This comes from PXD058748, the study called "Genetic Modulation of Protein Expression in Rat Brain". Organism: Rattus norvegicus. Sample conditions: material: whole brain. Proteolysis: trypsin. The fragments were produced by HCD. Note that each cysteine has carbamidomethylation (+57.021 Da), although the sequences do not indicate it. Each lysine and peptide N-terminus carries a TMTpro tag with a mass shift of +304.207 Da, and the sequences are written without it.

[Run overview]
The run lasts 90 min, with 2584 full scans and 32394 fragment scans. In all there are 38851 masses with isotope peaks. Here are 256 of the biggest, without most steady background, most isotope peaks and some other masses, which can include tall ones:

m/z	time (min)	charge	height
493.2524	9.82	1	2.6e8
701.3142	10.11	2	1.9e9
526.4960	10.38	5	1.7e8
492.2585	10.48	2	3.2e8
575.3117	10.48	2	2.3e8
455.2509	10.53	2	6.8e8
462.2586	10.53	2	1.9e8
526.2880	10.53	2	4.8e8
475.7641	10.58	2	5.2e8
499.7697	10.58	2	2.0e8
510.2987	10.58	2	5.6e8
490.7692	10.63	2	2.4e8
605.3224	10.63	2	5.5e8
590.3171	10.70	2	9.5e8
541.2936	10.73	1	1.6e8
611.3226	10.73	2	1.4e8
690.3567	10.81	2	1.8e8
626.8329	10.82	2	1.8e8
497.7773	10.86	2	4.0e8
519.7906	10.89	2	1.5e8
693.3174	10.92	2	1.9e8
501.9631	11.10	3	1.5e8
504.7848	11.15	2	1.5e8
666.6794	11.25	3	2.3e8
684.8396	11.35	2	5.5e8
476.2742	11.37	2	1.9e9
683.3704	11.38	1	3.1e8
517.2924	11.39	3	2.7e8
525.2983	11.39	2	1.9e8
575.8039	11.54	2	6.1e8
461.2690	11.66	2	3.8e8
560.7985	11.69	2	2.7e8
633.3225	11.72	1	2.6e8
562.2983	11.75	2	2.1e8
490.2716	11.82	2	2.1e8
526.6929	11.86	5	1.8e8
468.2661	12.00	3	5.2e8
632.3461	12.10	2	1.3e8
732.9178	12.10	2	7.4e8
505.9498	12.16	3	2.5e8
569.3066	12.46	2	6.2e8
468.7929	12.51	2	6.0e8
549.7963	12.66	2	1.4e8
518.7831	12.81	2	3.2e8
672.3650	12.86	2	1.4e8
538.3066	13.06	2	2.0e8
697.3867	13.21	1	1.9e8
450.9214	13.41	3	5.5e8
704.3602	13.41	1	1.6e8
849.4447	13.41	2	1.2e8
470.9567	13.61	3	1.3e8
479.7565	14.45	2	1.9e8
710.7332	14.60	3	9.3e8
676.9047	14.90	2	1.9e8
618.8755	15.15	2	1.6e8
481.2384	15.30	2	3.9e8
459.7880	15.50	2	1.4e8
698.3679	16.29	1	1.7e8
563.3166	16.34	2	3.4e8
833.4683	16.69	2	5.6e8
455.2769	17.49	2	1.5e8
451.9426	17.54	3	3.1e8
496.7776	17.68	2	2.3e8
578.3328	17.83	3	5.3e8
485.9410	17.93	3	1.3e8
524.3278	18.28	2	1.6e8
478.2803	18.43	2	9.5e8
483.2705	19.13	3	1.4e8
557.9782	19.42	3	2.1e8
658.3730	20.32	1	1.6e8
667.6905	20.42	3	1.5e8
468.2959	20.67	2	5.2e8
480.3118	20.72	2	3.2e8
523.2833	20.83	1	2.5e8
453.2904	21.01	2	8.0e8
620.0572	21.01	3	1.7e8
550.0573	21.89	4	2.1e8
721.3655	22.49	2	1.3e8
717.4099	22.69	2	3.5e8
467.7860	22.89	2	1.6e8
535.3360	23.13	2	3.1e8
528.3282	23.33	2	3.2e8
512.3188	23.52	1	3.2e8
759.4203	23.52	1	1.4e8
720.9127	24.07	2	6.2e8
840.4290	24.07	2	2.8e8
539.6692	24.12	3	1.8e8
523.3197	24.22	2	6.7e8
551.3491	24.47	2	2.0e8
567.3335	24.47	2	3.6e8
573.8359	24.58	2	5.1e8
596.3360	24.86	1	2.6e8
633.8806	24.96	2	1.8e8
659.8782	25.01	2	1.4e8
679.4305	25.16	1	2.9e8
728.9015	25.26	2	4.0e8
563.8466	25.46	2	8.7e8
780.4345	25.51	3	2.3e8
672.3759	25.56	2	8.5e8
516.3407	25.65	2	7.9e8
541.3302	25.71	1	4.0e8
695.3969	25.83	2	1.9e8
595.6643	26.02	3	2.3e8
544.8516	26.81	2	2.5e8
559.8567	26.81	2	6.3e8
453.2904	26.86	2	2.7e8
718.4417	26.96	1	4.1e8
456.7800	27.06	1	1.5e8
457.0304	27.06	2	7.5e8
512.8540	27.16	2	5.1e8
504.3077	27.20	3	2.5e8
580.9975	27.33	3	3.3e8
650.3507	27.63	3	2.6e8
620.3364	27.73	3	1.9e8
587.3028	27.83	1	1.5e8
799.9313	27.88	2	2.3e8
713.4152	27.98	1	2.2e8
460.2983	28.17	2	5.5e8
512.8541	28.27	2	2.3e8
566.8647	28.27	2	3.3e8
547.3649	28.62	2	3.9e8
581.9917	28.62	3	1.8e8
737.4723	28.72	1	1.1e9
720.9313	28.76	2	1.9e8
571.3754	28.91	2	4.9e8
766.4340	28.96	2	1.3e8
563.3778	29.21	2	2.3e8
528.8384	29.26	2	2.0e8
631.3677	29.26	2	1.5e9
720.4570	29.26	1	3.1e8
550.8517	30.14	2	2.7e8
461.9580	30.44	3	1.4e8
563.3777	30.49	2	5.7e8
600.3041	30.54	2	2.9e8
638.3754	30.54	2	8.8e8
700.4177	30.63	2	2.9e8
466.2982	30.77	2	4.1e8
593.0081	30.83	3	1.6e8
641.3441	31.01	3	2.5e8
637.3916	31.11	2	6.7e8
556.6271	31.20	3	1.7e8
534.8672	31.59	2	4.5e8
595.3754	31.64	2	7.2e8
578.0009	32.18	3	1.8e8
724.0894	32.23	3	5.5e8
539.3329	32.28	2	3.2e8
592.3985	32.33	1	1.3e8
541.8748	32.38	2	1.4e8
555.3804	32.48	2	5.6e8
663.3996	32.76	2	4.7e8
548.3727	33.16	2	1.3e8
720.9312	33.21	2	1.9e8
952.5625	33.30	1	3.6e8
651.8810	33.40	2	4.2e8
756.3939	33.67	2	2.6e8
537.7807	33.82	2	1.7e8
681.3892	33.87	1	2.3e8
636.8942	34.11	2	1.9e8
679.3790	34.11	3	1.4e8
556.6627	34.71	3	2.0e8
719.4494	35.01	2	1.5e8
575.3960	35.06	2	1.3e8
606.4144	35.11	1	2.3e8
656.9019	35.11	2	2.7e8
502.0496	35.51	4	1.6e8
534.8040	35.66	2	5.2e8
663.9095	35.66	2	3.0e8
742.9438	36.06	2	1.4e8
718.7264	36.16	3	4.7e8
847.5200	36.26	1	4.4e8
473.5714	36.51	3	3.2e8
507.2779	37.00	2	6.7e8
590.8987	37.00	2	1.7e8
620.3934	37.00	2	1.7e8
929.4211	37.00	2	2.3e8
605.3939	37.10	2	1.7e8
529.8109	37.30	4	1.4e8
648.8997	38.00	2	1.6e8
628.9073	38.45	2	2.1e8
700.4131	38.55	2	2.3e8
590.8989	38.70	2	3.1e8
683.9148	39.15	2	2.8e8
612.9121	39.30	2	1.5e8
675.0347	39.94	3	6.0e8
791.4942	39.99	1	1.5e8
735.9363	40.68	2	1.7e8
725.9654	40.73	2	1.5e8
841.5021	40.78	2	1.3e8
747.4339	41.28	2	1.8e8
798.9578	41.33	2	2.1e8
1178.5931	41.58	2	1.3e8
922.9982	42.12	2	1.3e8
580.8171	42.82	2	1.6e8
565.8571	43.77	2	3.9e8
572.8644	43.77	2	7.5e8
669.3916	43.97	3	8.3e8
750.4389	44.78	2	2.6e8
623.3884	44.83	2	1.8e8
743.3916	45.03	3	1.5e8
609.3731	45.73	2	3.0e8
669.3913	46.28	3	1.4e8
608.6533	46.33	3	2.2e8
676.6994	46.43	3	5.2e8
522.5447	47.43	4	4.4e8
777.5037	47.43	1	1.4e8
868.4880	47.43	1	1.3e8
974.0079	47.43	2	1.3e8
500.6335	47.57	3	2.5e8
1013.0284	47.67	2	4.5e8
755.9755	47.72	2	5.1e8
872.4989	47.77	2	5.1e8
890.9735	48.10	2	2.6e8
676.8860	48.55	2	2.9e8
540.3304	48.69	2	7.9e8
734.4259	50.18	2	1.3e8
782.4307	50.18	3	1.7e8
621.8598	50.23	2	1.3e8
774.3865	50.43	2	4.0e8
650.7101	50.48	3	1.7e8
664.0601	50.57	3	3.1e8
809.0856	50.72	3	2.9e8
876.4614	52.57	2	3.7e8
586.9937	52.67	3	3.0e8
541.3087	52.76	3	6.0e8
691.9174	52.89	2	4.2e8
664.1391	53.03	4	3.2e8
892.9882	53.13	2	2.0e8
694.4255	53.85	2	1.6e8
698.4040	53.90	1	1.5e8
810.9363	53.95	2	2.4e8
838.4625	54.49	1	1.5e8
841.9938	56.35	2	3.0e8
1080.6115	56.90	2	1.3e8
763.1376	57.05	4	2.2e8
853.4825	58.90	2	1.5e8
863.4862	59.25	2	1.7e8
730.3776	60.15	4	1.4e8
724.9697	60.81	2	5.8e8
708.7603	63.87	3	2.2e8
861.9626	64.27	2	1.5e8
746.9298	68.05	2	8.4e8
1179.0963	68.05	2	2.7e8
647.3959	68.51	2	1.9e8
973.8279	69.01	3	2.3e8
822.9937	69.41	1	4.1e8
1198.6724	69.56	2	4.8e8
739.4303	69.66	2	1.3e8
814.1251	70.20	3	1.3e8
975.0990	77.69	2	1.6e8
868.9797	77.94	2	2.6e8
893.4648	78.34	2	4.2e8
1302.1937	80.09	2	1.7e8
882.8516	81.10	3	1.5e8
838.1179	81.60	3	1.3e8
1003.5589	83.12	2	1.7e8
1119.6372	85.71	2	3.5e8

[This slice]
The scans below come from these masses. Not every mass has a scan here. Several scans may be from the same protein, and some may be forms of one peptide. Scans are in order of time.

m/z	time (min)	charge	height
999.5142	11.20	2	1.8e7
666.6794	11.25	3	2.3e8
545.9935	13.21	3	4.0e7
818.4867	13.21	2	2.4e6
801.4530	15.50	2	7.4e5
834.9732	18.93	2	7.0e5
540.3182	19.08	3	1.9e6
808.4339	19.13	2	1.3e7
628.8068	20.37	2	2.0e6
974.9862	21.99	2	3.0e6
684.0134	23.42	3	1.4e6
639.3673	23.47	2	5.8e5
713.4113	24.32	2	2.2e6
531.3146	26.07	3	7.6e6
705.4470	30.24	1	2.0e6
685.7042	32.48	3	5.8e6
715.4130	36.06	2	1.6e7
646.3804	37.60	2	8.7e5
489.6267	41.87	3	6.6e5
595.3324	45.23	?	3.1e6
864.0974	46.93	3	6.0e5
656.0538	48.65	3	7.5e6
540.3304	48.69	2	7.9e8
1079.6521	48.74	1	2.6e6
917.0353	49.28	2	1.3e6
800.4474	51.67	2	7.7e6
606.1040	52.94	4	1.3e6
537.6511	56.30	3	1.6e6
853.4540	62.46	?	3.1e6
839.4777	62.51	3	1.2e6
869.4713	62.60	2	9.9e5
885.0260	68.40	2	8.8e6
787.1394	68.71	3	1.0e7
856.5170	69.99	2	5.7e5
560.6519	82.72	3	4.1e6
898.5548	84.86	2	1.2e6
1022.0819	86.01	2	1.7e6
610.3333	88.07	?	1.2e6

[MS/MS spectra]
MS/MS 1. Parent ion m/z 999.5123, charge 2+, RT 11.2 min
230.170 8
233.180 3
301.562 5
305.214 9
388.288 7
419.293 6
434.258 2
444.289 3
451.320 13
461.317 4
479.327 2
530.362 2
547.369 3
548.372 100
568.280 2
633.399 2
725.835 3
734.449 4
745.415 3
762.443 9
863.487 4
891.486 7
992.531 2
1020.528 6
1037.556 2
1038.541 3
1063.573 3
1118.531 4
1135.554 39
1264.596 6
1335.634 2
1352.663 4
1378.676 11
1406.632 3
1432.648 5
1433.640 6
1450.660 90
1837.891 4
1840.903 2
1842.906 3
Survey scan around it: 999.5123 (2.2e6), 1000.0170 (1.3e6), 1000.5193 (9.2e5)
Identified fragments: y1 = 451.320, y2 = 548.372, y5 = 863.487, b1 = 461.317, b3 = 633.399, b4 = 762.443, b5 = 891.486, b6 = 1020.528, b7 = 1135.554, b7 2+ = 568.280, b8 = 1264.596, b9 = 1335.634, b10 = 1450.660, b10 2+ = 725.835, y2-H2O = 530.362, b4-NH3 = 745.415, b7-NH3 = 1118.531, b10-H2O = 1432.648, b10-NH3 = 1433.640, a4 = 734.449, a6 = 992.531, whole tag = 305.214
Interpretation: RTAEEEDEADPK, probability 99%
Protein: Parathymosin (Ptms, P04550)

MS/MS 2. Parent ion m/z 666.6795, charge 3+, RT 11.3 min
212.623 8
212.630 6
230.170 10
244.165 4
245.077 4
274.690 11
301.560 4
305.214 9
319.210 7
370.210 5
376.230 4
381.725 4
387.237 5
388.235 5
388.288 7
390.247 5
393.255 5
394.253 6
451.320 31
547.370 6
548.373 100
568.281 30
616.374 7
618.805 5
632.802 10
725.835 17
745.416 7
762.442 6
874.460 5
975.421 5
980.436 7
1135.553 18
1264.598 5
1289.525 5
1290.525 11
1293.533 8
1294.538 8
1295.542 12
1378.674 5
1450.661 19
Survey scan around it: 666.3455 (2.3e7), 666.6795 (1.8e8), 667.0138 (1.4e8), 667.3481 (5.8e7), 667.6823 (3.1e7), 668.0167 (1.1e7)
Same neutral mass as scan 1, in a different charge state and at about the same time. Shared peaks include scan 1's b4, b7, b7 2+, b8, b10, b10 2+, y1 and y2.
Identified fragments: y1 = 451.320, y2 = 548.373, y2 2+ = 274.690, y8 2+ = 618.805, b4 = 762.442, b4 2+ = 381.725, b7 = 1135.553, b7 2+ = 568.281, b8 = 1264.598, b8 2+ = 632.802, b10 = 1450.661, b10 2+ = 725.835, b3-NH3 = 616.374, b4-NH3 = 745.416, b5-NH3 = 874.460, internal ED = 245.077, whole tag = 305.214
Interpretation: RTAEEEDEADPK, probability 90%
Protein: Parathymosin (Ptms, P04550)

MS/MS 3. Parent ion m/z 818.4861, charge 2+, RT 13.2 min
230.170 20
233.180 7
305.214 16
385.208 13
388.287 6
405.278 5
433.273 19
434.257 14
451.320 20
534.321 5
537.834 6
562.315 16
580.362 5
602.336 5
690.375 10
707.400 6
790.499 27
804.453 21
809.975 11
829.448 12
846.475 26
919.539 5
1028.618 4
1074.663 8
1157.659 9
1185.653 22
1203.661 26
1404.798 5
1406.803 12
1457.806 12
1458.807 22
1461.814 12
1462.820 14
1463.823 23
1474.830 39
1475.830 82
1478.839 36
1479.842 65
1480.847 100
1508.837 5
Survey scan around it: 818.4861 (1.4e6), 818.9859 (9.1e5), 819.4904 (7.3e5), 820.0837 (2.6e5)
Identified fragments: y1 = 451.320, y2 = 580.362, y4 = 790.499, y6 = 1074.663, y6 2+ = 537.834, b1 = 433.273, b2 = 562.315, b3 = 690.375, b4 = 846.475, b7 = 1185.653, b4-NH3 = 829.448, a1 = 405.278, a2 = 534.321, a7 = 1157.659, prec-NH3 2+ = 809.975, whole tag = 305.214
Interpretation: QEQRPLEK, probability 99%
Protein: non-specific serine/threonine protein kinase (Tnik, A0A0G2K490)

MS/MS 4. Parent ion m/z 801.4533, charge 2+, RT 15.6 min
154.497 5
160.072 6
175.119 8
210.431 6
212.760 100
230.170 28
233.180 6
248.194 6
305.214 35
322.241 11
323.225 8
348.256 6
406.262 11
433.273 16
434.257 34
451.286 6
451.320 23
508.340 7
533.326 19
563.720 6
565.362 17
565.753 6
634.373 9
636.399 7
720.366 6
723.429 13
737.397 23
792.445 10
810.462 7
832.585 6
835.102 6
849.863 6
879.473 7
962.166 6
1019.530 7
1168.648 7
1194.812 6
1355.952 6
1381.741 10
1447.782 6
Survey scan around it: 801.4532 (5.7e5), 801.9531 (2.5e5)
Identified fragments: y1 = 451.320, y2 = 508.340, y3 = 565.362, y4 = 636.399, y5 = 723.429, y6 = 810.462, y10 = 1168.648, b1 = 434.257, b2 = 533.326, b3 = 634.373, b5 = 792.445, b6 = 879.473, b8-H2O = 1019.530, a1 = 406.262, whole tag = 305.214
Interpretation: EVTSASSAGGK, probability 99%
Protein: DNA polymerase delta subunit 3 (Pold3, A0A8I6G366)

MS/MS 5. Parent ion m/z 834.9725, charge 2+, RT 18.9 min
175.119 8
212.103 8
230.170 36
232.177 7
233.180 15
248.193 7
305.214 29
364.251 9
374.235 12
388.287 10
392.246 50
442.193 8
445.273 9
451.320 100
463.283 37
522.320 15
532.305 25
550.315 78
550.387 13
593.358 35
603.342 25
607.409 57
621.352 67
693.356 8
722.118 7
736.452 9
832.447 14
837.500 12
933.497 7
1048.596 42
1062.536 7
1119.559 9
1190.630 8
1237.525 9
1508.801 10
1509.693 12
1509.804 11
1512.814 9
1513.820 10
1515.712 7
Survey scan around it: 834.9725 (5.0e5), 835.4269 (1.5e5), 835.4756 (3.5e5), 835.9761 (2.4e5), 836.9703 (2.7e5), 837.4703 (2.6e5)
Identified fragments: y1 = 451.320, y2 = 550.387, y3 = 607.409, y4 = 736.452, y5 = 837.500, y7 = 1048.596, b1 = 392.246, b2 = 463.283, b3 = 550.315, b4 = 621.352, b6 = 832.447, b7 = 933.497, b8 = 1062.536, b9 = 1119.559, b2-H2O = 445.273, b3-H2O = 532.305, b4-H2O = 603.342, a1 = 364.251, a3 = 522.320, a4 = 593.358, internal PN = 212.103, internal PNTE = 442.193, whole tag = 305.214
Interpretation: SASAPNTEGVK, probability 99%
Protein: Neuron navigator 3 (Nav3, A0A8I6ANV3)

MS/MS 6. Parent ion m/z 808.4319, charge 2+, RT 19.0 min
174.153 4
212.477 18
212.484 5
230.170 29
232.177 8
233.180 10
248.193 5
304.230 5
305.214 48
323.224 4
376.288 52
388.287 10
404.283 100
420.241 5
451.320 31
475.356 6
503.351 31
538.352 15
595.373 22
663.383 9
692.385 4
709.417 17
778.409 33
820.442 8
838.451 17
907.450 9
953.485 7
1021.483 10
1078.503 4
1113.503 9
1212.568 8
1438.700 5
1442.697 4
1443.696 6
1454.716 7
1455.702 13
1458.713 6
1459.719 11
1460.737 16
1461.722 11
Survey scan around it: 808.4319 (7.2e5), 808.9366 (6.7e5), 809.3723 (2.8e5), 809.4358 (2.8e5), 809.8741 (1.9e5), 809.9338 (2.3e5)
Identified fragments: y1 = 451.320, y2 = 538.352, y3 = 595.373, y4 = 709.417, y5 = 838.451, y6 = 953.485, b1 = 404.283, b2 = 503.351, b3 = 663.383, b4 = 778.409, b5 = 907.450, y4-NH3 = 692.385, y5-H2O = 820.442, a1 = 376.288, a2 = 475.356, whole tag = 305.214
Interpretation: VVCDENGSK, probability 99%
Protein: Polyadenylate-binding protein 1 (Pabpc1, Q9EPH8)

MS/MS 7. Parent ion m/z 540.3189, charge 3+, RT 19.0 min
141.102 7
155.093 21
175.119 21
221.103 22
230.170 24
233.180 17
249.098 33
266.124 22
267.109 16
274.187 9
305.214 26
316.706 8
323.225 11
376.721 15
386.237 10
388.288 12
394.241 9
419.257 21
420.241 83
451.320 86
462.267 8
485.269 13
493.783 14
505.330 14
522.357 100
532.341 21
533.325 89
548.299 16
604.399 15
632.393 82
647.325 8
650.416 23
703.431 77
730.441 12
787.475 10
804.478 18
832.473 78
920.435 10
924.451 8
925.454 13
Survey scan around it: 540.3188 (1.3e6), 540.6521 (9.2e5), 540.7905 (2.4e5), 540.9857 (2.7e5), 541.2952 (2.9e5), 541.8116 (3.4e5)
Identified fragments: y1 = 451.320, y2 = 522.357, y3 = 650.416, y4 = 787.475, y4 2+ = 394.241, b1 = 420.241, b2 = 533.325, b3 = 632.393, b4 = 703.431, b5 = 832.473, b6 2+ = 485.269, a2 = 505.330, a3 = 604.399, a5 = 804.478, internal EH-H2O = 249.098, internal HQ = 266.124, internal EH = 267.109, whole tag = 305.214
Interpretation: DLVAEHQAK, probability 99%
Protein: RNA pseudouridine synthase domain containing 2 (Rpusd2, D4ACD4)

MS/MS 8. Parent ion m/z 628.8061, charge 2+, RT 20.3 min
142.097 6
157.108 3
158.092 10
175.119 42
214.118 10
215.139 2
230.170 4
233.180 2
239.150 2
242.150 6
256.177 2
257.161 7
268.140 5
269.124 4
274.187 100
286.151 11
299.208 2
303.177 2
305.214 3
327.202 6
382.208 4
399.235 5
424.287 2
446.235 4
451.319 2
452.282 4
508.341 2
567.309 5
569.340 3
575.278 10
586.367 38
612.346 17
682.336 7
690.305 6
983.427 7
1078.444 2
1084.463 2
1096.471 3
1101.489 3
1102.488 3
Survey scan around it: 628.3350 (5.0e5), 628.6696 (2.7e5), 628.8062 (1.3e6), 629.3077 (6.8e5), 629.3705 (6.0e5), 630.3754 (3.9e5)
Identified fragments: y1 = 175.119, y2 = 274.187, y4 = 446.235, y5 = 575.278, y6 = 690.305, b1 = 452.282, b2 = 567.309, b3 = 682.336, b6 = 983.427, y1-H2O = 157.108, y1-NH3 = 158.092, y2-H2O = 256.177, y2-NH3 = 257.161, a1 = 424.287, whole tag = 305.214
Interpretation: FDDEGDVR, probability 99%
Protein: Protein phosphatase 4, regulatory subunit 2 (Ppp4r2, D4A8H5)

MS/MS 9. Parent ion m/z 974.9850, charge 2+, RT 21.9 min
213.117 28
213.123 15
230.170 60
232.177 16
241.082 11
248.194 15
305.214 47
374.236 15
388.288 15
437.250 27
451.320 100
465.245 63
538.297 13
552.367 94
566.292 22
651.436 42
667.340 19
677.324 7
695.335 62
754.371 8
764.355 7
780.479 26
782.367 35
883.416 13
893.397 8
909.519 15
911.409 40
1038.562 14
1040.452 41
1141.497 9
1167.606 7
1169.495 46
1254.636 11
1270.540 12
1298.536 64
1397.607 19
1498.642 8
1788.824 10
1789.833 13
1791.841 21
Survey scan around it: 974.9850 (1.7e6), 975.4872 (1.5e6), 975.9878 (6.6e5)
Identified fragments: y1 = 451.320, y2 = 552.367, y3 = 651.436, y4 = 780.479, y5 = 909.519, y6 = 1038.562, y7 = 1167.606, y8 = 1254.636, b1 = 465.245, b2 = 566.292, b3 = 695.335, b4 = 782.367, b5 = 911.409, b6 = 1040.452, b7 = 1169.495, b8 = 1298.536, b9 = 1397.607, b10 = 1498.642, b3-H2O = 677.324, b4-H2O = 764.355, b5-H2O = 893.397, a1 = 437.250, a2 = 538.297, a3 = 667.340, a4 = 754.371, a5 = 883.416, a7 = 1141.497, a8 = 1270.540, whole tag = 305.214
Interpretation: CTESEEEEVTK, probability 99%
Protein: Ubiquitin carboxyl-terminal hydrolase (Usp14, Q5U2N2)

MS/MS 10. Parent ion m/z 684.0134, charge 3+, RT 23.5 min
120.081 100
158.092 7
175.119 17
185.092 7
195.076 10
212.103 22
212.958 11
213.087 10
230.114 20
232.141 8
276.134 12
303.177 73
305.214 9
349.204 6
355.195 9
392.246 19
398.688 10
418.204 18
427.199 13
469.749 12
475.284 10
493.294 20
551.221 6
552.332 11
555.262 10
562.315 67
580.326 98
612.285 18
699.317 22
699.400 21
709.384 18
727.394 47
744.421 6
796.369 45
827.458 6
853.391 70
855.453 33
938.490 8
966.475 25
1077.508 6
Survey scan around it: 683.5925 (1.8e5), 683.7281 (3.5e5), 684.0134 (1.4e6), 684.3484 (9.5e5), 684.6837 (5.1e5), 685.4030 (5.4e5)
Identified fragments: y1 = 175.119, y2 = 232.141, y3 = 303.177, y4 = 418.204, y5 = 555.262, y6 = 612.285, y7 = 699.317, y8 = 796.369, y8 2+ = 398.688, y9 = 853.391, y9 2+ = 427.199, y10 = 966.475, b1 = 392.246, b2 = 493.294, b3 = 580.326, b4 = 727.394, b5 = 855.453, y1-NH3 = 158.092, y11-NH3 = 1077.508, b2-H2O = 475.284, b3-H2O = 562.315, b4-H2O = 709.384, b6-H2O = 938.490, a3 = 552.332, a4 = 699.400, a5 = 827.458, internal PS = 185.092, internal QT-H2O = 212.103, internal QT = 230.114, internal FQ = 276.134, internal LGPS = 355.195, Imm-F = 120.081, whole tag = 305.214
Interpretation: STSFQTQLGPSGHDAGR, probability 99%
Protein: BTB/POZ domain-containing protein 17 (Btbd17, A6HKJ0)

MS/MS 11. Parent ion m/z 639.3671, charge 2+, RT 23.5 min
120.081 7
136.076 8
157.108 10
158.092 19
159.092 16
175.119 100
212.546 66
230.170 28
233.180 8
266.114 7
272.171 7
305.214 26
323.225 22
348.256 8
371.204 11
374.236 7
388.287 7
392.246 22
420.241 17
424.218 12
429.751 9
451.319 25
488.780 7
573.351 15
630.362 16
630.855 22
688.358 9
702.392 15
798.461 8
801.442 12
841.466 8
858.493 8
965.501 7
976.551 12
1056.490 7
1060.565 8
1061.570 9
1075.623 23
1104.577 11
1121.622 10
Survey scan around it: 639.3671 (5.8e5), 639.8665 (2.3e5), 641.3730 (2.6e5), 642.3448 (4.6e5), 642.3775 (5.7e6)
Identified fragments: y1 = 175.119, y4 = 573.351, y5 = 702.392, y6 = 858.493, y6 2+ = 429.751, b1 = 420.241, y1-H2O = 157.108, y1-NH3 = 158.092, y6-NH3 = 841.466, b3-NH3 = 688.358, b4-NH3 = 801.442, a1 = 392.246, prec-H2O 2+ = 630.362, prec-NH3 2+ = 630.855, Imm-W = 159.092, whole tag = 305.214
Interpretation: DRELWVR, probability 98%
Protein: Growth arrest-specific protein 7 (Gas7, A0A8I5ZM72)

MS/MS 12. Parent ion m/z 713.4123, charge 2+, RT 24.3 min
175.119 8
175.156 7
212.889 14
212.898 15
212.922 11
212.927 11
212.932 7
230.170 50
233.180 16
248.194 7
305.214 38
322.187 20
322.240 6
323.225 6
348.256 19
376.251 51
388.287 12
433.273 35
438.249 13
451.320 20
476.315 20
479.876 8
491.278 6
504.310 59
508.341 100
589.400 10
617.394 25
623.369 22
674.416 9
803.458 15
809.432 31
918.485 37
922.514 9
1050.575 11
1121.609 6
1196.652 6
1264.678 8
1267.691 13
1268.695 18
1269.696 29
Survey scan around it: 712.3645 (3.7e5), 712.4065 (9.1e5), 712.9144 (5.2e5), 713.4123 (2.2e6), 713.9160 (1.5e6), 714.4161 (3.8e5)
Identified fragments: y1 = 451.320, y2 = 508.341, y3 = 623.369, y5 = 809.432, y6 = 922.514, y8 = 1050.575, b1 = 376.251, b2 = 433.273, b3 = 504.310, b4 = 617.394, b5 = 674.416, b6 = 803.458, b7 = 918.485, a1 = 348.256, a3 = 476.315, a4 = 589.400, whole tag = 305.214
Interpretation: AGALGEDGK, probability 99%
Protein: Hephaestin (Heph, Q920H8)

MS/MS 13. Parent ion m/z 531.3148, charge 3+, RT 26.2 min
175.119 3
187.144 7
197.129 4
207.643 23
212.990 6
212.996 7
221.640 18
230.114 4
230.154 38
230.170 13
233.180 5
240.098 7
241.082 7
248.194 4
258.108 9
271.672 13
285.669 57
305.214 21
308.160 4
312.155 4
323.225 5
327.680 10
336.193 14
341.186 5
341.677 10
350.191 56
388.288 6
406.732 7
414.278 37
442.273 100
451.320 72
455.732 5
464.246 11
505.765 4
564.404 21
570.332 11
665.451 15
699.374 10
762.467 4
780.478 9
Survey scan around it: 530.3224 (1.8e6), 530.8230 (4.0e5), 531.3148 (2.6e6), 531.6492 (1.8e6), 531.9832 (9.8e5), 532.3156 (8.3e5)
Identified fragments: y1 = 451.320, y2 = 564.404, y3 = 665.451, y4 = 780.478, b1 = 442.273, b1 2+ = 221.640, b2 = 570.332, b2 2+ = 285.669, b3 = 699.374, b3 2+ = 350.191, b4 2+ = 406.732, b5 2+ = 464.246, y4-H2O = 762.467, b3-H2O 2+ = 341.186, b3-NH3 2+ = 341.677, b5-NH3 2+ = 455.732, b6-H2O 2+ = 505.765, a1 = 414.278, internal QE-CO = 230.114, internal QE-H2O = 240.098, internal QE = 258.108, whole tag = 305.214
Interpretation: HQELDTLK, probability 99%
Protein: Vacuolar protein sorting-associated protein 16 homolog (Vps16, A6HQ90)

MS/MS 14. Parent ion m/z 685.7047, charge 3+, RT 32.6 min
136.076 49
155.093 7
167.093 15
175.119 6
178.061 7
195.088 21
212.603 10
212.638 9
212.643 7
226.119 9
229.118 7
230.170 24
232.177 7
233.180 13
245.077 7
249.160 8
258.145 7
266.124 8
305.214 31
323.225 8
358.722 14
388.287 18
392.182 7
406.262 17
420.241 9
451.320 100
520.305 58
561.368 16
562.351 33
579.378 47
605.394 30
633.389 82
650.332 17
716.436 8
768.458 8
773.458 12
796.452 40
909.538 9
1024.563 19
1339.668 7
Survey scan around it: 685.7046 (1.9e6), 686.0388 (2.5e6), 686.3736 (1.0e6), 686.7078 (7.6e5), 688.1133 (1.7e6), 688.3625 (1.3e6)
Identified fragments: y1 = 451.320, y2 = 579.378, y3 = 716.436, y3 2+ = 358.722, y4 = 773.458, b1 = 406.262, b2 = 520.305, b3 = 633.389, b4 = 796.452, b5 = 909.538, b6 = 1024.563, b9 = 1339.668, y2-H2O = 561.368, y2-NH3 = 562.351, a3 = 605.394, a4 = 768.458, internal GH-CO = 167.093, internal GH = 195.088, internal LD = 229.118, internal DE = 245.077, internal HQ = 266.124, internal YLD = 392.182, Imm-Y = 136.076, whole tag = 305.214
Interpretation: TNIYLDEEGHQK, probability 99%
Protein: Phosphatidylinositol 4-kinase alpha (Pi4ka, O08662)

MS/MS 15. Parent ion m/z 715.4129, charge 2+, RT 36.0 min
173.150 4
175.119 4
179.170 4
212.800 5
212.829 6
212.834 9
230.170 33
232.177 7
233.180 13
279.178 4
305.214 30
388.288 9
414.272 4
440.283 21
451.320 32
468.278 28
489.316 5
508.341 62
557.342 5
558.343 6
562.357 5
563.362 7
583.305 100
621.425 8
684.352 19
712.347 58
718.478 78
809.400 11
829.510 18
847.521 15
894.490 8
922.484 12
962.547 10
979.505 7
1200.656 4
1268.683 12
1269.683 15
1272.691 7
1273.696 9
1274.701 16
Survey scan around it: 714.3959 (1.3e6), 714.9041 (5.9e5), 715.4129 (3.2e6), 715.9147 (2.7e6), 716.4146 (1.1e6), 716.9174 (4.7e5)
Identified fragments: y1 = 451.320, y2 = 508.341, y3 = 621.425, y4 = 718.478, y5 = 847.521, y6 = 962.547, b1 = 468.278, b2 = 583.305, b3 = 712.347, b4 = 809.400, b5 = 922.484, b6 = 979.505, y5-H2O = 829.510, a1 = 440.283, a3 = 684.352, a5 = 894.490, whole tag = 305.214
Interpretation: YDEPLGK, probability 99%
Protein: Tubulin-folding cofactor B (Tbcb, Q1RP74)

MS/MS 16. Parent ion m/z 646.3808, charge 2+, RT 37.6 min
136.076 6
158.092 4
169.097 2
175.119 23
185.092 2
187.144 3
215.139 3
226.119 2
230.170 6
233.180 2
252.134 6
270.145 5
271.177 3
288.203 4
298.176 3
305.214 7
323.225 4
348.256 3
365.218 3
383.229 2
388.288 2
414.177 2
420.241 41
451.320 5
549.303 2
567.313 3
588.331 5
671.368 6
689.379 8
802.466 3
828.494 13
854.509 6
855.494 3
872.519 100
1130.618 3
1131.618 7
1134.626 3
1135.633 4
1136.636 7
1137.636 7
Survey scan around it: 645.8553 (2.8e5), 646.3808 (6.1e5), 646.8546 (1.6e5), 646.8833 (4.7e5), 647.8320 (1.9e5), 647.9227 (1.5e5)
Identified fragments: y1 = 175.119, y2 = 288.203, y8 = 872.519, b1 = 420.241, b3 = 588.331, b4 = 689.379, b5 = 802.466, y1-NH3 = 158.092, y2-NH3 = 271.177, y8-H2O = 854.509, y8-NH3 = 855.494, b4-H2O = 671.368, internal PA = 169.097, internal TI-CO = 187.144, internal TI = 215.139, internal PAT-H2O = 252.134, internal PAT = 270.145, internal PATI = 383.229, whole tag = 305.214
Interpretation: DPATITTLR, probability 99%
Protein: Serine/threonine-protein phosphatase 2A 55 kDa regulatory subunit B beta isoform (Ppp2r2b, P36877)

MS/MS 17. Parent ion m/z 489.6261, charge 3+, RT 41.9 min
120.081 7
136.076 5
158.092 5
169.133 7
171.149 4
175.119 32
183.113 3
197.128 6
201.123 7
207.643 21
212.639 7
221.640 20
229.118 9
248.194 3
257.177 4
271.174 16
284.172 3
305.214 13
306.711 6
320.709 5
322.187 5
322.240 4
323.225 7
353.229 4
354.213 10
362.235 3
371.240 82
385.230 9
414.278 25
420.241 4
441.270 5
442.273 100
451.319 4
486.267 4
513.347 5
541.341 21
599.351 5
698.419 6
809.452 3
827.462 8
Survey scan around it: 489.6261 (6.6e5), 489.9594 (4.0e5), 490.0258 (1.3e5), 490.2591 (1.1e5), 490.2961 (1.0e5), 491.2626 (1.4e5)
Identified fragments: y1 = 175.119, y3 = 371.240, y4 = 486.267, y5 = 599.351, y6 = 698.419, y7 = 827.462, b1 = 442.273, b1 2+ = 221.640, b2 = 541.341, b2 2+ = 271.174, b3 2+ = 320.709, b4 2+ = 385.230, y1-NH3 = 158.092, y3-H2O = 353.229, y3-NH3 = 354.213, y7-H2O = 809.452, a1 = 414.278, a2 = 513.347, internal PV-CO = 169.133, internal PV = 197.128, internal VE-CO = 201.123, internal VE = 229.118, internal VEVL = 441.270, whole tag = 305.214
Interpretation: HVVEVLDPVR, probability 99%
Protein: Intracisternal A particle-promoted polypeptide (Ipp, A0A8I6G2C9)

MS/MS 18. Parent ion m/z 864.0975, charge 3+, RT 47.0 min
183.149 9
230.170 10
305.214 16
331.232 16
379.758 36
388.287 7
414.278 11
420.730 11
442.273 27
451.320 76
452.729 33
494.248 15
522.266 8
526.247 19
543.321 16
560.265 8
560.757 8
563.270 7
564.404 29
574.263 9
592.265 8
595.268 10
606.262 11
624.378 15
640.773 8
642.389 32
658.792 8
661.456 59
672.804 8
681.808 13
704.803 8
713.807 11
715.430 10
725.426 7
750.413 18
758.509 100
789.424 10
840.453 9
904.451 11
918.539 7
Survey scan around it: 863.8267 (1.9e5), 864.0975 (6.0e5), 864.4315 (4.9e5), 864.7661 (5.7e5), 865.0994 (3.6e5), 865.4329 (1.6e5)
Identified fragments: y1 = 451.320, y2 = 564.404, y3 = 661.456, y3 2+ = 331.232, y4 = 758.509, y4 2+ = 379.758, y5 = 918.539, b1 = 442.273, b2 = 543.321, b3 = 642.389, b4 = 789.424, b5 = 904.451, b5 2+ = 452.729, b6 2+ = 526.247, b7 2+ = 606.262, b9 2+ = 713.807, b3-H2O = 624.378, b4-CH4SO = 725.426, b5-CH4SO = 840.453, b8-H2O 2+ = 640.773, b9-H2O 2+ = 704.803, a1 = 414.278, whole tag = 305.214
Interpretation: HTVM(ox)DM(ox)CSQVFCPPLK, probability 99%
Protein: SLIT-ROBO Rho GTPase activating protein 3 (Srgap3, A0A8I6GHT9)

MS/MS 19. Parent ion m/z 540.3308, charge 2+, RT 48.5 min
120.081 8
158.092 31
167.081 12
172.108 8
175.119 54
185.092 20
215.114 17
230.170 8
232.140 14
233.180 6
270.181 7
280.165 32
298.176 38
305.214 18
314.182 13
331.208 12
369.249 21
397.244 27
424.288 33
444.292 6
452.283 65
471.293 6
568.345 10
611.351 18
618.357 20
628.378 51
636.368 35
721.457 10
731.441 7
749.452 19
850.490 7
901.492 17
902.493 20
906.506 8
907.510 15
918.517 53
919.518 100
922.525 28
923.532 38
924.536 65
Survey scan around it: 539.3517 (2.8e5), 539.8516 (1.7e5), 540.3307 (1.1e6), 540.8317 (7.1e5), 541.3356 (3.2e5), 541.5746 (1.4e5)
Identified fragments: y1 = 175.119, y2 = 232.140, y3 = 331.208, y4 = 444.292, b3 = 636.368, b4 = 749.452, y1-NH3 = 158.092, y2-NH3 = 215.114, y3-NH3 = 314.182, b3-H2O = 618.357, b4-H2O = 731.441, a4 = 721.457, internal LVG = 270.181, whole tag = 305.214
Interpretation: MLSLVGR, probability 75%; or something else, probability 25%
Protein: ATP synthase F(1) complex catalytic subunit beta, mitochondrial (Atp5f1b, P10719), if the peptide is right

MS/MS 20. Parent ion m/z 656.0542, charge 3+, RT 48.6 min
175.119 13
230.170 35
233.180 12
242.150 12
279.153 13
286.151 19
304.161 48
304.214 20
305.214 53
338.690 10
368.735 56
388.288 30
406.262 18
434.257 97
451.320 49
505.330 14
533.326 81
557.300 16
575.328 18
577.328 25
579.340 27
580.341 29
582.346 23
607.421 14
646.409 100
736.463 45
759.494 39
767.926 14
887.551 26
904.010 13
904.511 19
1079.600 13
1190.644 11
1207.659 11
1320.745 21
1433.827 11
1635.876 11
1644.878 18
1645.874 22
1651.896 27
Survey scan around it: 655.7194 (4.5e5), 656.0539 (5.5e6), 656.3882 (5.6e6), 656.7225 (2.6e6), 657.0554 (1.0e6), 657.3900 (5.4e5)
Identified fragments: y1 = 451.320, y2 = 607.421, y2 2+ = 304.214, y3 = 736.463, y3 2+ = 368.735, y6 = 1079.600, y7 = 1207.659, y8 = 1320.745, y9 = 1433.827, b1 = 434.257, b2 = 533.326, b3 = 646.409, b4 = 759.494, b5 = 887.551, y7-NH3 = 1190.644, a1 = 406.262, a2 = 505.330, internal LQ = 242.150, internal ER = 286.151, whole tag = 305.214
Interpretation: EVLLQVEDERK, probability 99%
Protein: Myosin heavy chain 11 (Myh11, A0A8I5ZNN9)

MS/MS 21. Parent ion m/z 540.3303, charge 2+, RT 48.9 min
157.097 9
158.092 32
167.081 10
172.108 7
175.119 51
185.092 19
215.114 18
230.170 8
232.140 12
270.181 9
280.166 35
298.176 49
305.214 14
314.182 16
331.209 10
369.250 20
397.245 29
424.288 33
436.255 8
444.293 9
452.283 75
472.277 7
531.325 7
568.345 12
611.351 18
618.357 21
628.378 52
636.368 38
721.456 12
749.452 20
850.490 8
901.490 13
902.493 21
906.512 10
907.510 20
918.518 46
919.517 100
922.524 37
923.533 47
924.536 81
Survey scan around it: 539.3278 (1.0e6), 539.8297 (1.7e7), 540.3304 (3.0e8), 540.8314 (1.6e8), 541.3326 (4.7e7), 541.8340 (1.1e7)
Identified fragments: y1 = 175.119, y2 = 232.140, y3 = 331.209, y4 = 444.293, y5 = 531.325, b1 = 436.255, b3 = 636.368, b4 = 749.452, y1-NH3 = 158.092, y2-NH3 = 215.114, y3-NH3 = 314.182, b3-H2O = 618.357, a4 = 721.456, internal LVG = 270.181, whole tag = 305.214
Interpretation: MLSLVGR, probability 95%
Protein: ATP synthase F(1) complex catalytic subunit beta, mitochondrial (Atp5f1b, P10719)

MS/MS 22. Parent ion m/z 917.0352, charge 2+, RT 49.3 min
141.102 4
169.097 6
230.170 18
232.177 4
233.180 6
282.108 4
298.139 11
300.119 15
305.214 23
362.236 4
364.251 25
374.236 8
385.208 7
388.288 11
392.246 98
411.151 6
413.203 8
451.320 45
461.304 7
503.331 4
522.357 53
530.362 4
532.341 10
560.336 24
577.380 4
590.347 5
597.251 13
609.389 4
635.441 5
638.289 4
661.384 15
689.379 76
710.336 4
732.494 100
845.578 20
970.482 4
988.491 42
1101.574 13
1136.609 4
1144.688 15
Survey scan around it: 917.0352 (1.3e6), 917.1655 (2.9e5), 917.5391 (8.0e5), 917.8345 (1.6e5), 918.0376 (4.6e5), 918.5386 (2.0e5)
Identified fragments: y1 = 451.320, y2 = 522.357, y3 = 635.441, y4 = 732.494, y5 = 845.578, y8 = 1144.688, b1 = 392.246, b3 = 560.336, b4 = 689.379, b7 = 988.491, b8 = 1101.574, b7-H2O = 970.482, a1 = 364.251, a2 = 461.304, a3 = 532.341, a4 = 661.384, internal PA-CO = 141.102, internal PA = 169.097, internal PSD-H2O = 282.108, internal PAE = 298.139, internal PSD = 300.119, internal PSDI = 413.203, internal PAEPSD = 597.251, whole tag = 305.214
Interpretation: SPAEPSDIPIAK, probability 99%
Protein: Transforming, acidic coiled-coil containing protein 2 (Tacc2, A0A0G2K598)

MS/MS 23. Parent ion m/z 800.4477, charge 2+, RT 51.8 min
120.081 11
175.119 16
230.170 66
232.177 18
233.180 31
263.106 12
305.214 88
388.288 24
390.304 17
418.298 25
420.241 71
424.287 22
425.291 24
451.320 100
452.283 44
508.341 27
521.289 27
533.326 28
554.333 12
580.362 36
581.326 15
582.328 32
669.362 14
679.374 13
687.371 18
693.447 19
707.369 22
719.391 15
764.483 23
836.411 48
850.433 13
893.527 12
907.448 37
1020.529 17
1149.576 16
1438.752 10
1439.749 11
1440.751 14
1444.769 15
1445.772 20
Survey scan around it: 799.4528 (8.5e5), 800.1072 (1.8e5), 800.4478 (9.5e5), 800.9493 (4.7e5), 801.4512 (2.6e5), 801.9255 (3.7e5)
Identified fragments: y1 = 451.320, y2 = 580.362, y3 = 693.447, y4 = 764.483, y5 = 893.527, b1 = 420.241, b2 = 521.289, b3 = 707.369, b4 = 836.411, b5 = 907.448, b6 = 1020.529, b7 = 1149.576, a3 = 679.374, whole tag = 305.214
Interpretation: DTWEALEK, probability 99%
Protein: Aldo-keto reductase family 1 member C15 (Akr1c15, D3ZF77)

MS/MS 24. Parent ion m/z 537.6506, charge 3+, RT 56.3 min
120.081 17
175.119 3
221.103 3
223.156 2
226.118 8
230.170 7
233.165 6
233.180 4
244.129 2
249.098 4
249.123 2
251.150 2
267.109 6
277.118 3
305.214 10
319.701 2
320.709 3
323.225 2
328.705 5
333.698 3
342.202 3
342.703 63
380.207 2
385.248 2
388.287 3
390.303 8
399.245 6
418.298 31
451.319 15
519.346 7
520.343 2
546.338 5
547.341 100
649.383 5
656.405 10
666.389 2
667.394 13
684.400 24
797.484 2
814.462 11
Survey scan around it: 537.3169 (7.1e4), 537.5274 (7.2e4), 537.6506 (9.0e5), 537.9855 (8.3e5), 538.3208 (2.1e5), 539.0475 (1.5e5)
Identified fragments: y1 = 451.319, y3 = 667.394, y4 = 814.462, b1 = 418.298, b2 = 547.341, b3 = 684.400, b3 2+ = 342.703, b4 = 797.484, b4 2+ = 399.245, y2-H2O = 520.343, y3-H2O = 649.383, b3-H2O = 666.389, b3-H2O 2+ = 333.698, a1 = 390.303, a2 = 519.346, a3 = 656.405, internal HL-CO = 223.156, internal EH-H2O = 249.098, internal FE-CO = 249.123, internal HL = 251.150, internal EH = 267.109, internal FE = 277.118, Imm-F = 120.081, whole tag = 305.214
Interpretation: LEHLFESK, probability 90%
Protein: Formin homology 2 domain containing 3 (Fhod3, F1LRX2)

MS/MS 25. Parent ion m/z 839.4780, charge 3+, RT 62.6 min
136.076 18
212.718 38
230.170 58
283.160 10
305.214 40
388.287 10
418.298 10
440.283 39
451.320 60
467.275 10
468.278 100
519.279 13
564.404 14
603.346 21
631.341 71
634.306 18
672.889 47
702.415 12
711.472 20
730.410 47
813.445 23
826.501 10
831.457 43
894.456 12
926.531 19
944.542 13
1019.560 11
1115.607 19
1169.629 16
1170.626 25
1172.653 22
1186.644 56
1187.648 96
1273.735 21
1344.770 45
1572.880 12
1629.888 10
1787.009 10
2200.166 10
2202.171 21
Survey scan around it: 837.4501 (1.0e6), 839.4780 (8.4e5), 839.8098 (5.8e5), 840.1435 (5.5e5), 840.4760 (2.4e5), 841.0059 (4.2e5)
Identified fragments: y1 = 451.320, y2 = 564.404, y3 = 711.472, y4 = 826.501, y8 = 1273.735, y9 = 1344.770, y9 2+ = 672.889, y11 = 1572.880, y13 = 1787.009, b1 = 468.278, b2 = 631.341, b3 = 730.410, b4 = 831.457, b5 = 944.542, b7 = 1172.653, b4-H2O = 813.445, b5-H2O = 926.531, a1 = 440.283, a2 = 603.346, a3 = 702.415, Imm-Y = 136.076, whole tag = 305.214
Interpretation: YYVTIIDAPGHRDFIK, probability 99%
Protein: Elongation factor 1-alpha 1 (Eef1a1, P62630)

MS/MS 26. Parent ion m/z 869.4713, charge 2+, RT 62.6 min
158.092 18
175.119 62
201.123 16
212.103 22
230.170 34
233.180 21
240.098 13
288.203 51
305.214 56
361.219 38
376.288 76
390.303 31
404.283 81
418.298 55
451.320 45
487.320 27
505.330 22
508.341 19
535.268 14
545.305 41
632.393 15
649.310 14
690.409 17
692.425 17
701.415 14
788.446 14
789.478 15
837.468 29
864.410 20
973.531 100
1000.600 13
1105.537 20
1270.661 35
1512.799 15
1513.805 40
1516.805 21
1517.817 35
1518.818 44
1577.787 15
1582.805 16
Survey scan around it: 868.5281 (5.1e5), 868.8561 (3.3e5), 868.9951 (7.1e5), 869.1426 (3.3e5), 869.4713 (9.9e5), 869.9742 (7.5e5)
Identified fragments: y1 = 175.119, y2 = 288.203, y4 = 545.305, y8 = 973.531, b1 = 404.283, y1-NH3 = 158.092, y11-CH4SO = 1270.661, b2-CH4SO = 487.320, b4-CH4SO = 701.415, b5-CH4SO = 788.446, b7-CH4SO = 1000.600, a1 = 376.288, prec-CH4SO 2+ = 837.468, whole tag = 305.214
Interpretation: VM(ox)VDSLVEQEIR, probability 90%
Protein: Nuclear pore complex protein Nup107 (Nup107, P52590)

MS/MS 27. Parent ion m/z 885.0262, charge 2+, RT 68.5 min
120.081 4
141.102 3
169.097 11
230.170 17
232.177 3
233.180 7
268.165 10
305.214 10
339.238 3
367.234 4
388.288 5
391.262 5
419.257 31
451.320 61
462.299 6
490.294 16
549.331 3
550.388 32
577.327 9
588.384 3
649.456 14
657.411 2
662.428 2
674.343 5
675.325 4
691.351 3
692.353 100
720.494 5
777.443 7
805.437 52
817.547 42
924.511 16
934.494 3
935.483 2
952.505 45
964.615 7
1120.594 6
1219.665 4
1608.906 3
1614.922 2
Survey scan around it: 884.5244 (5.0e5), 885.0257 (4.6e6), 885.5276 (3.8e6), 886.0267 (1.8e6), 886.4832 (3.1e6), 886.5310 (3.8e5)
Identified fragments: y1 = 451.320, y2 = 550.388, y3 = 649.456, y4 = 720.494, y5 = 817.547, y6 = 964.615, b1 = 419.257, b2 = 490.294, b3 = 577.327, b4 = 692.353, b5 = 805.437, b6 = 952.505, b8 = 1120.594, b9 = 1219.665, b4-H2O = 674.343, b4-NH3 = 675.325, b6-H2O = 934.494, b6-NH3 = 935.483, a1 = 391.262, a2 = 462.299, a3 = 549.331, a5 = 777.443, a6 = 924.511, internal PA-CO = 141.102, internal PA = 169.097, internal PAV = 268.165, internal PAVV = 367.234, Imm-F = 120.081, whole tag = 305.214
Interpretation: NASDLFPAVVK, probability 99%
Protein: AP-3 complex subunit beta (Ap3b2, A0ABK0LE23)

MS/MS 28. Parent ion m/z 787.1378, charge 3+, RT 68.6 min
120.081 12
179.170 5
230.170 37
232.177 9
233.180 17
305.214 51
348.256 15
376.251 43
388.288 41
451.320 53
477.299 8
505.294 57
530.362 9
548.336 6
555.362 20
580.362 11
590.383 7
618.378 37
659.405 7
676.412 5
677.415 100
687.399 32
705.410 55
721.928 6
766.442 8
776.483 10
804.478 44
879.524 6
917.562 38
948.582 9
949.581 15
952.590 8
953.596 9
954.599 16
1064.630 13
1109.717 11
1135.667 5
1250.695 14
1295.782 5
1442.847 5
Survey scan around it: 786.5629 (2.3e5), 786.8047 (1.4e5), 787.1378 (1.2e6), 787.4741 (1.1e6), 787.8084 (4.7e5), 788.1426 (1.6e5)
Identified fragments: y1 = 451.320, y2 = 580.362, y3 = 677.415, y4 = 1109.717, y4 2+ = 555.362, y6 = 1295.782, y7 = 1442.847, y7 2+ = 721.928, b1 = 376.251, b2 = 505.294, b3 = 618.378, b4 = 705.410, b5 = 804.478, b6 = 917.562, b7 = 1064.630, b8 = 1135.667, b9 = 1250.695, y3-H2O = 659.405, b4-H2O = 687.399, a1 = 348.256, a2 = 477.299, a3 = 590.383, a5 = 776.483, internal KP = 530.362, internal DK = 548.336, internal FADK = 766.442, Imm-F = 120.081, whole tag = 305.214
Interpretation: AELSVIFADKPEK, probability 99%
Protein: Long-chain-fatty-acid--CoA ligase 1 (Acsl1, P18163)

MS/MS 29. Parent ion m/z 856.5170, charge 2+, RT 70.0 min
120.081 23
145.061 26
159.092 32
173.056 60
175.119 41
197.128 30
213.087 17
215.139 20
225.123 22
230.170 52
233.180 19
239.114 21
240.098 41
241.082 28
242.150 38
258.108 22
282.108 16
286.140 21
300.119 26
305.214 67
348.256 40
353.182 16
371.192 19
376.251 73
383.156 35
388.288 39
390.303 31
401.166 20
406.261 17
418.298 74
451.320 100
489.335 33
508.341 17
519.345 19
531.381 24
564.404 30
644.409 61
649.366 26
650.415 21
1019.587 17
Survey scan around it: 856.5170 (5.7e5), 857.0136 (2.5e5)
Identified fragments: y1 = 451.320, y2 = 564.404, b1 = 376.251, b2 = 489.335, b3 = 649.366, b7 = 1019.587, a1 = 348.256, whole tag = 305.214
Interpretation: ALCVTGLELK, probability 99%
Protein: Alpha-1,3-glucosyltransferase (Alg8, E9PT91)

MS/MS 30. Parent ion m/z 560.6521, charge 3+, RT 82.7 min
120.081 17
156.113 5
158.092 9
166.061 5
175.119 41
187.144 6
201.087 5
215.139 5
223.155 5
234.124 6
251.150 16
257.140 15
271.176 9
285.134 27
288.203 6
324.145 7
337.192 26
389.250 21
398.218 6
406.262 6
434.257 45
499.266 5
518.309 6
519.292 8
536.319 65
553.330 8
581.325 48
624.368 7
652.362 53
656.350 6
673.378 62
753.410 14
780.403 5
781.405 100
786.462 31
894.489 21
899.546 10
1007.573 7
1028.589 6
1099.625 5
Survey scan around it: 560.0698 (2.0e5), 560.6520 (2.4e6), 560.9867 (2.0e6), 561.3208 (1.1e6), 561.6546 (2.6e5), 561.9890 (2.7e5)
Identified fragments: y1 = 175.119, y2 = 288.203, y3 = 389.250, y4 = 536.319, y5 = 673.378, y5 2+ = 337.192, y6 = 786.462, y7 = 899.546, y8 = 1028.589, y9 = 1099.625, b1 = 434.257, b2 = 581.325, b3 = 652.362, b4 = 781.405, b5 = 894.489, b6 = 1007.573, y1-NH3 = 158.092, y2-NH3 = 271.176, y4-H2O = 518.309, y4-NH3 = 519.292, y5-NH3 = 656.350, a1 = 406.262, a2 = 553.330, a3 = 624.368, a4 = 753.410, internal TL-CO = 187.144, internal AE = 201.087, internal TL = 215.139, internal LH-CO = 223.155, internal LH = 251.150, internal HF-CO = 257.140, internal HF = 285.134, internal LHF = 398.218, internal LHFT = 499.266, Imm-F = 120.081
Interpretation: EFAEILHFTLR, probability 99%
Protein: CYFIP related Rac1 interactor A (Cyria, A6HAQ2)

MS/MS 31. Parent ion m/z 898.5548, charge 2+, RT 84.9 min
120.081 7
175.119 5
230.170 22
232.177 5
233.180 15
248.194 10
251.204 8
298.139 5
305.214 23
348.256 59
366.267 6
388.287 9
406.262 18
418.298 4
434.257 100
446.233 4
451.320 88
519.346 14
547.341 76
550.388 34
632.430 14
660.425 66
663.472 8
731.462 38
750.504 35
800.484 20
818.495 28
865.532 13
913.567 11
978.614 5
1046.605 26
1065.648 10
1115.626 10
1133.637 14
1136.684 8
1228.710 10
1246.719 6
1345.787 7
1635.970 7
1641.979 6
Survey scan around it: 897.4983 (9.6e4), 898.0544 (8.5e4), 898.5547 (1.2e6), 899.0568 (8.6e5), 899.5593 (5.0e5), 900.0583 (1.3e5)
Identified fragments: y1 = 451.320, y2 = 550.388, y3 = 663.472, y4 = 750.504, y5 = 865.532, y6 = 978.614, y7 = 1065.648, y8 = 1136.684, b1 = 434.257, b2 = 547.341, b3 = 660.425, b4 = 731.462, b5 = 818.495, b7 = 1046.605, b8 = 1133.637, b9 = 1246.719, b10 = 1345.787, b5-H2O = 800.484, b6-H2O = 913.567, b8-H2O = 1115.626, b9-H2O = 1228.710, a1 = 406.262, a2 = 519.346, a3 = 632.430, whole tag = 305.214
Interpretation: ELLASIDSLVK, probability 99%
Protein: Nucleotide exchange factor SIL1 (Sil1, Q6P6S4)

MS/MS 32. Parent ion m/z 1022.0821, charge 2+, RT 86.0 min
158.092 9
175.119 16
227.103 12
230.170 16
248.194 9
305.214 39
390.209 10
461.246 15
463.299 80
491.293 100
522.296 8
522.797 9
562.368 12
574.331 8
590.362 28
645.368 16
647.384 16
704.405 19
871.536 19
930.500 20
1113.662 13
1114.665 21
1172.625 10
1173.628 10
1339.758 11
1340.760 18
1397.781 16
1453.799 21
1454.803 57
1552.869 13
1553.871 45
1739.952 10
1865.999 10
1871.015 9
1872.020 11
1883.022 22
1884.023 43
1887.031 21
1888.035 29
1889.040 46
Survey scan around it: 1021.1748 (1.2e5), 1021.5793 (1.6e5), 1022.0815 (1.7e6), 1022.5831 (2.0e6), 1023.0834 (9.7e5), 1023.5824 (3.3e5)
Identified fragments: y1 = 175.119, y4 = 390.209, y5 = 461.246, y6 = 574.331, y7 = 645.368, y9 = 871.536, y11 = 1113.662, y13 = 1339.758, y15 = 1453.799, y16 = 1552.869, b1 = 491.293, b2 = 590.362, b3 = 647.384, b4 = 704.405, b6 = 930.500, b8 = 1172.625, y1-NH3 = 158.092, a1 = 463.299, a2 = 562.368, internal PE = 227.103, whole tag = 305.214, b8 13C = 1173.628, y13 13C = 1340.760
Interpretation: WVGGPEIELIAIATGGR, probability 99%
Protein: T-complex protein 1 subunit epsilon (Cct5, Q68FQ0)

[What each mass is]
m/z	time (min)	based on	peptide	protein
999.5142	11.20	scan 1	RTAEEEDEADPK	Ptms
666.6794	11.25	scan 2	RTAEEEDEADPK	Ptms
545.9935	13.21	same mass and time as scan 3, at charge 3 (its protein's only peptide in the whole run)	QEQRPLEK	Tnik (rests on one peptide)
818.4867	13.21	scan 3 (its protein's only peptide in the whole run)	QEQRPLEK	Tnik (rests on one peptide)
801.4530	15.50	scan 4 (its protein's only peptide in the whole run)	EVTSASSAGGK	Pold3 (rests on one peptide)
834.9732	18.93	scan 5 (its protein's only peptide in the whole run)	SASAPNTEGVK	Nav3 (rests on one peptide)
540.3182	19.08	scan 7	DLVAEHQAK	Rpusd2
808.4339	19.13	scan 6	VVCDENGSK	Pabpc1
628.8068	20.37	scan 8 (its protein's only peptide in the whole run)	FDDEGDVR	Ppp4r2 (rests on one peptide)
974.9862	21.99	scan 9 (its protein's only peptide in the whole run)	CTESEEEEVTK	Usp14 (rests on one peptide)
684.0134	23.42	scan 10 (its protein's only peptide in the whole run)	STSFQTQLGPSGHDAGR	Btbd17 (rests on one peptide)
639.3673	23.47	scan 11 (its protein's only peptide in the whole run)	DRELWVR	Gas7 (rests on one peptide)
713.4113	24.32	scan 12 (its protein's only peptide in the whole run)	AGALGEDGK	Heph (rests on one peptide)
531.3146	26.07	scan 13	HQELDTLK	Vps16
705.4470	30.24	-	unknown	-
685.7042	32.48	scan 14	TNIYLDEEGHQK	Pi4ka
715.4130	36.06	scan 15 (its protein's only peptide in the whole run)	YDEPLGK	Tbcb (rests on one peptide)
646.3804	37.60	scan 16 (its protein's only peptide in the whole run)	DPATITTLR	Ppp2r2b (rests on one peptide)
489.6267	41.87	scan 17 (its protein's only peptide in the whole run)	HVVEVLDPVR	Ipp (rests on one peptide)
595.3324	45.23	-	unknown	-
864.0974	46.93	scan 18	HTVM(ox)DM(ox)CSQVFCPPLK	Srgap3
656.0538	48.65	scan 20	EVLLQVEDERK	Myh11
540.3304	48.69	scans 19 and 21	MLSLVGR	Atp5f1b
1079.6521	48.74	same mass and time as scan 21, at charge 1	MLSLVGR	Atp5f1b
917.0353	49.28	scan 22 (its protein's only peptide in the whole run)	SPAEPSDIPIAK	Tacc2 (rests on one peptide)
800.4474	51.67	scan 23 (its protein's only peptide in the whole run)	DTWEALEK	Akr1c15 (rests on one peptide)
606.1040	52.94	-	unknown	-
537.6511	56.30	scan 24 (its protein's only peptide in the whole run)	LEHLFESK	Fhod3 (rests on one peptide)
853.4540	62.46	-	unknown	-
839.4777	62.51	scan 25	YYVTIIDAPGHRDFIK	Eef1a1
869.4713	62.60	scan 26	VM(ox)VDSLVEQEIR	Nup107
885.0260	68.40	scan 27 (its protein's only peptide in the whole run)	NASDLFPAVVK	Ap3b2 (rests on one peptide)
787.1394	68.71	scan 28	AELSVIFADKPEK	Acsl1
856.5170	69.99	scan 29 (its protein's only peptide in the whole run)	ALCVTGLELK	Alg8 (rests on one peptide)
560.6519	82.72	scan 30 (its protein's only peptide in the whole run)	EFAEILHFTLR	Cyria (rests on one peptide)
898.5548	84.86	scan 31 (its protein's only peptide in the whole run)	ELLASIDSLVK	Sil1 (rests on one peptide)
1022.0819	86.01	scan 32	WVGGPEIELIAIATGGR	Cct5
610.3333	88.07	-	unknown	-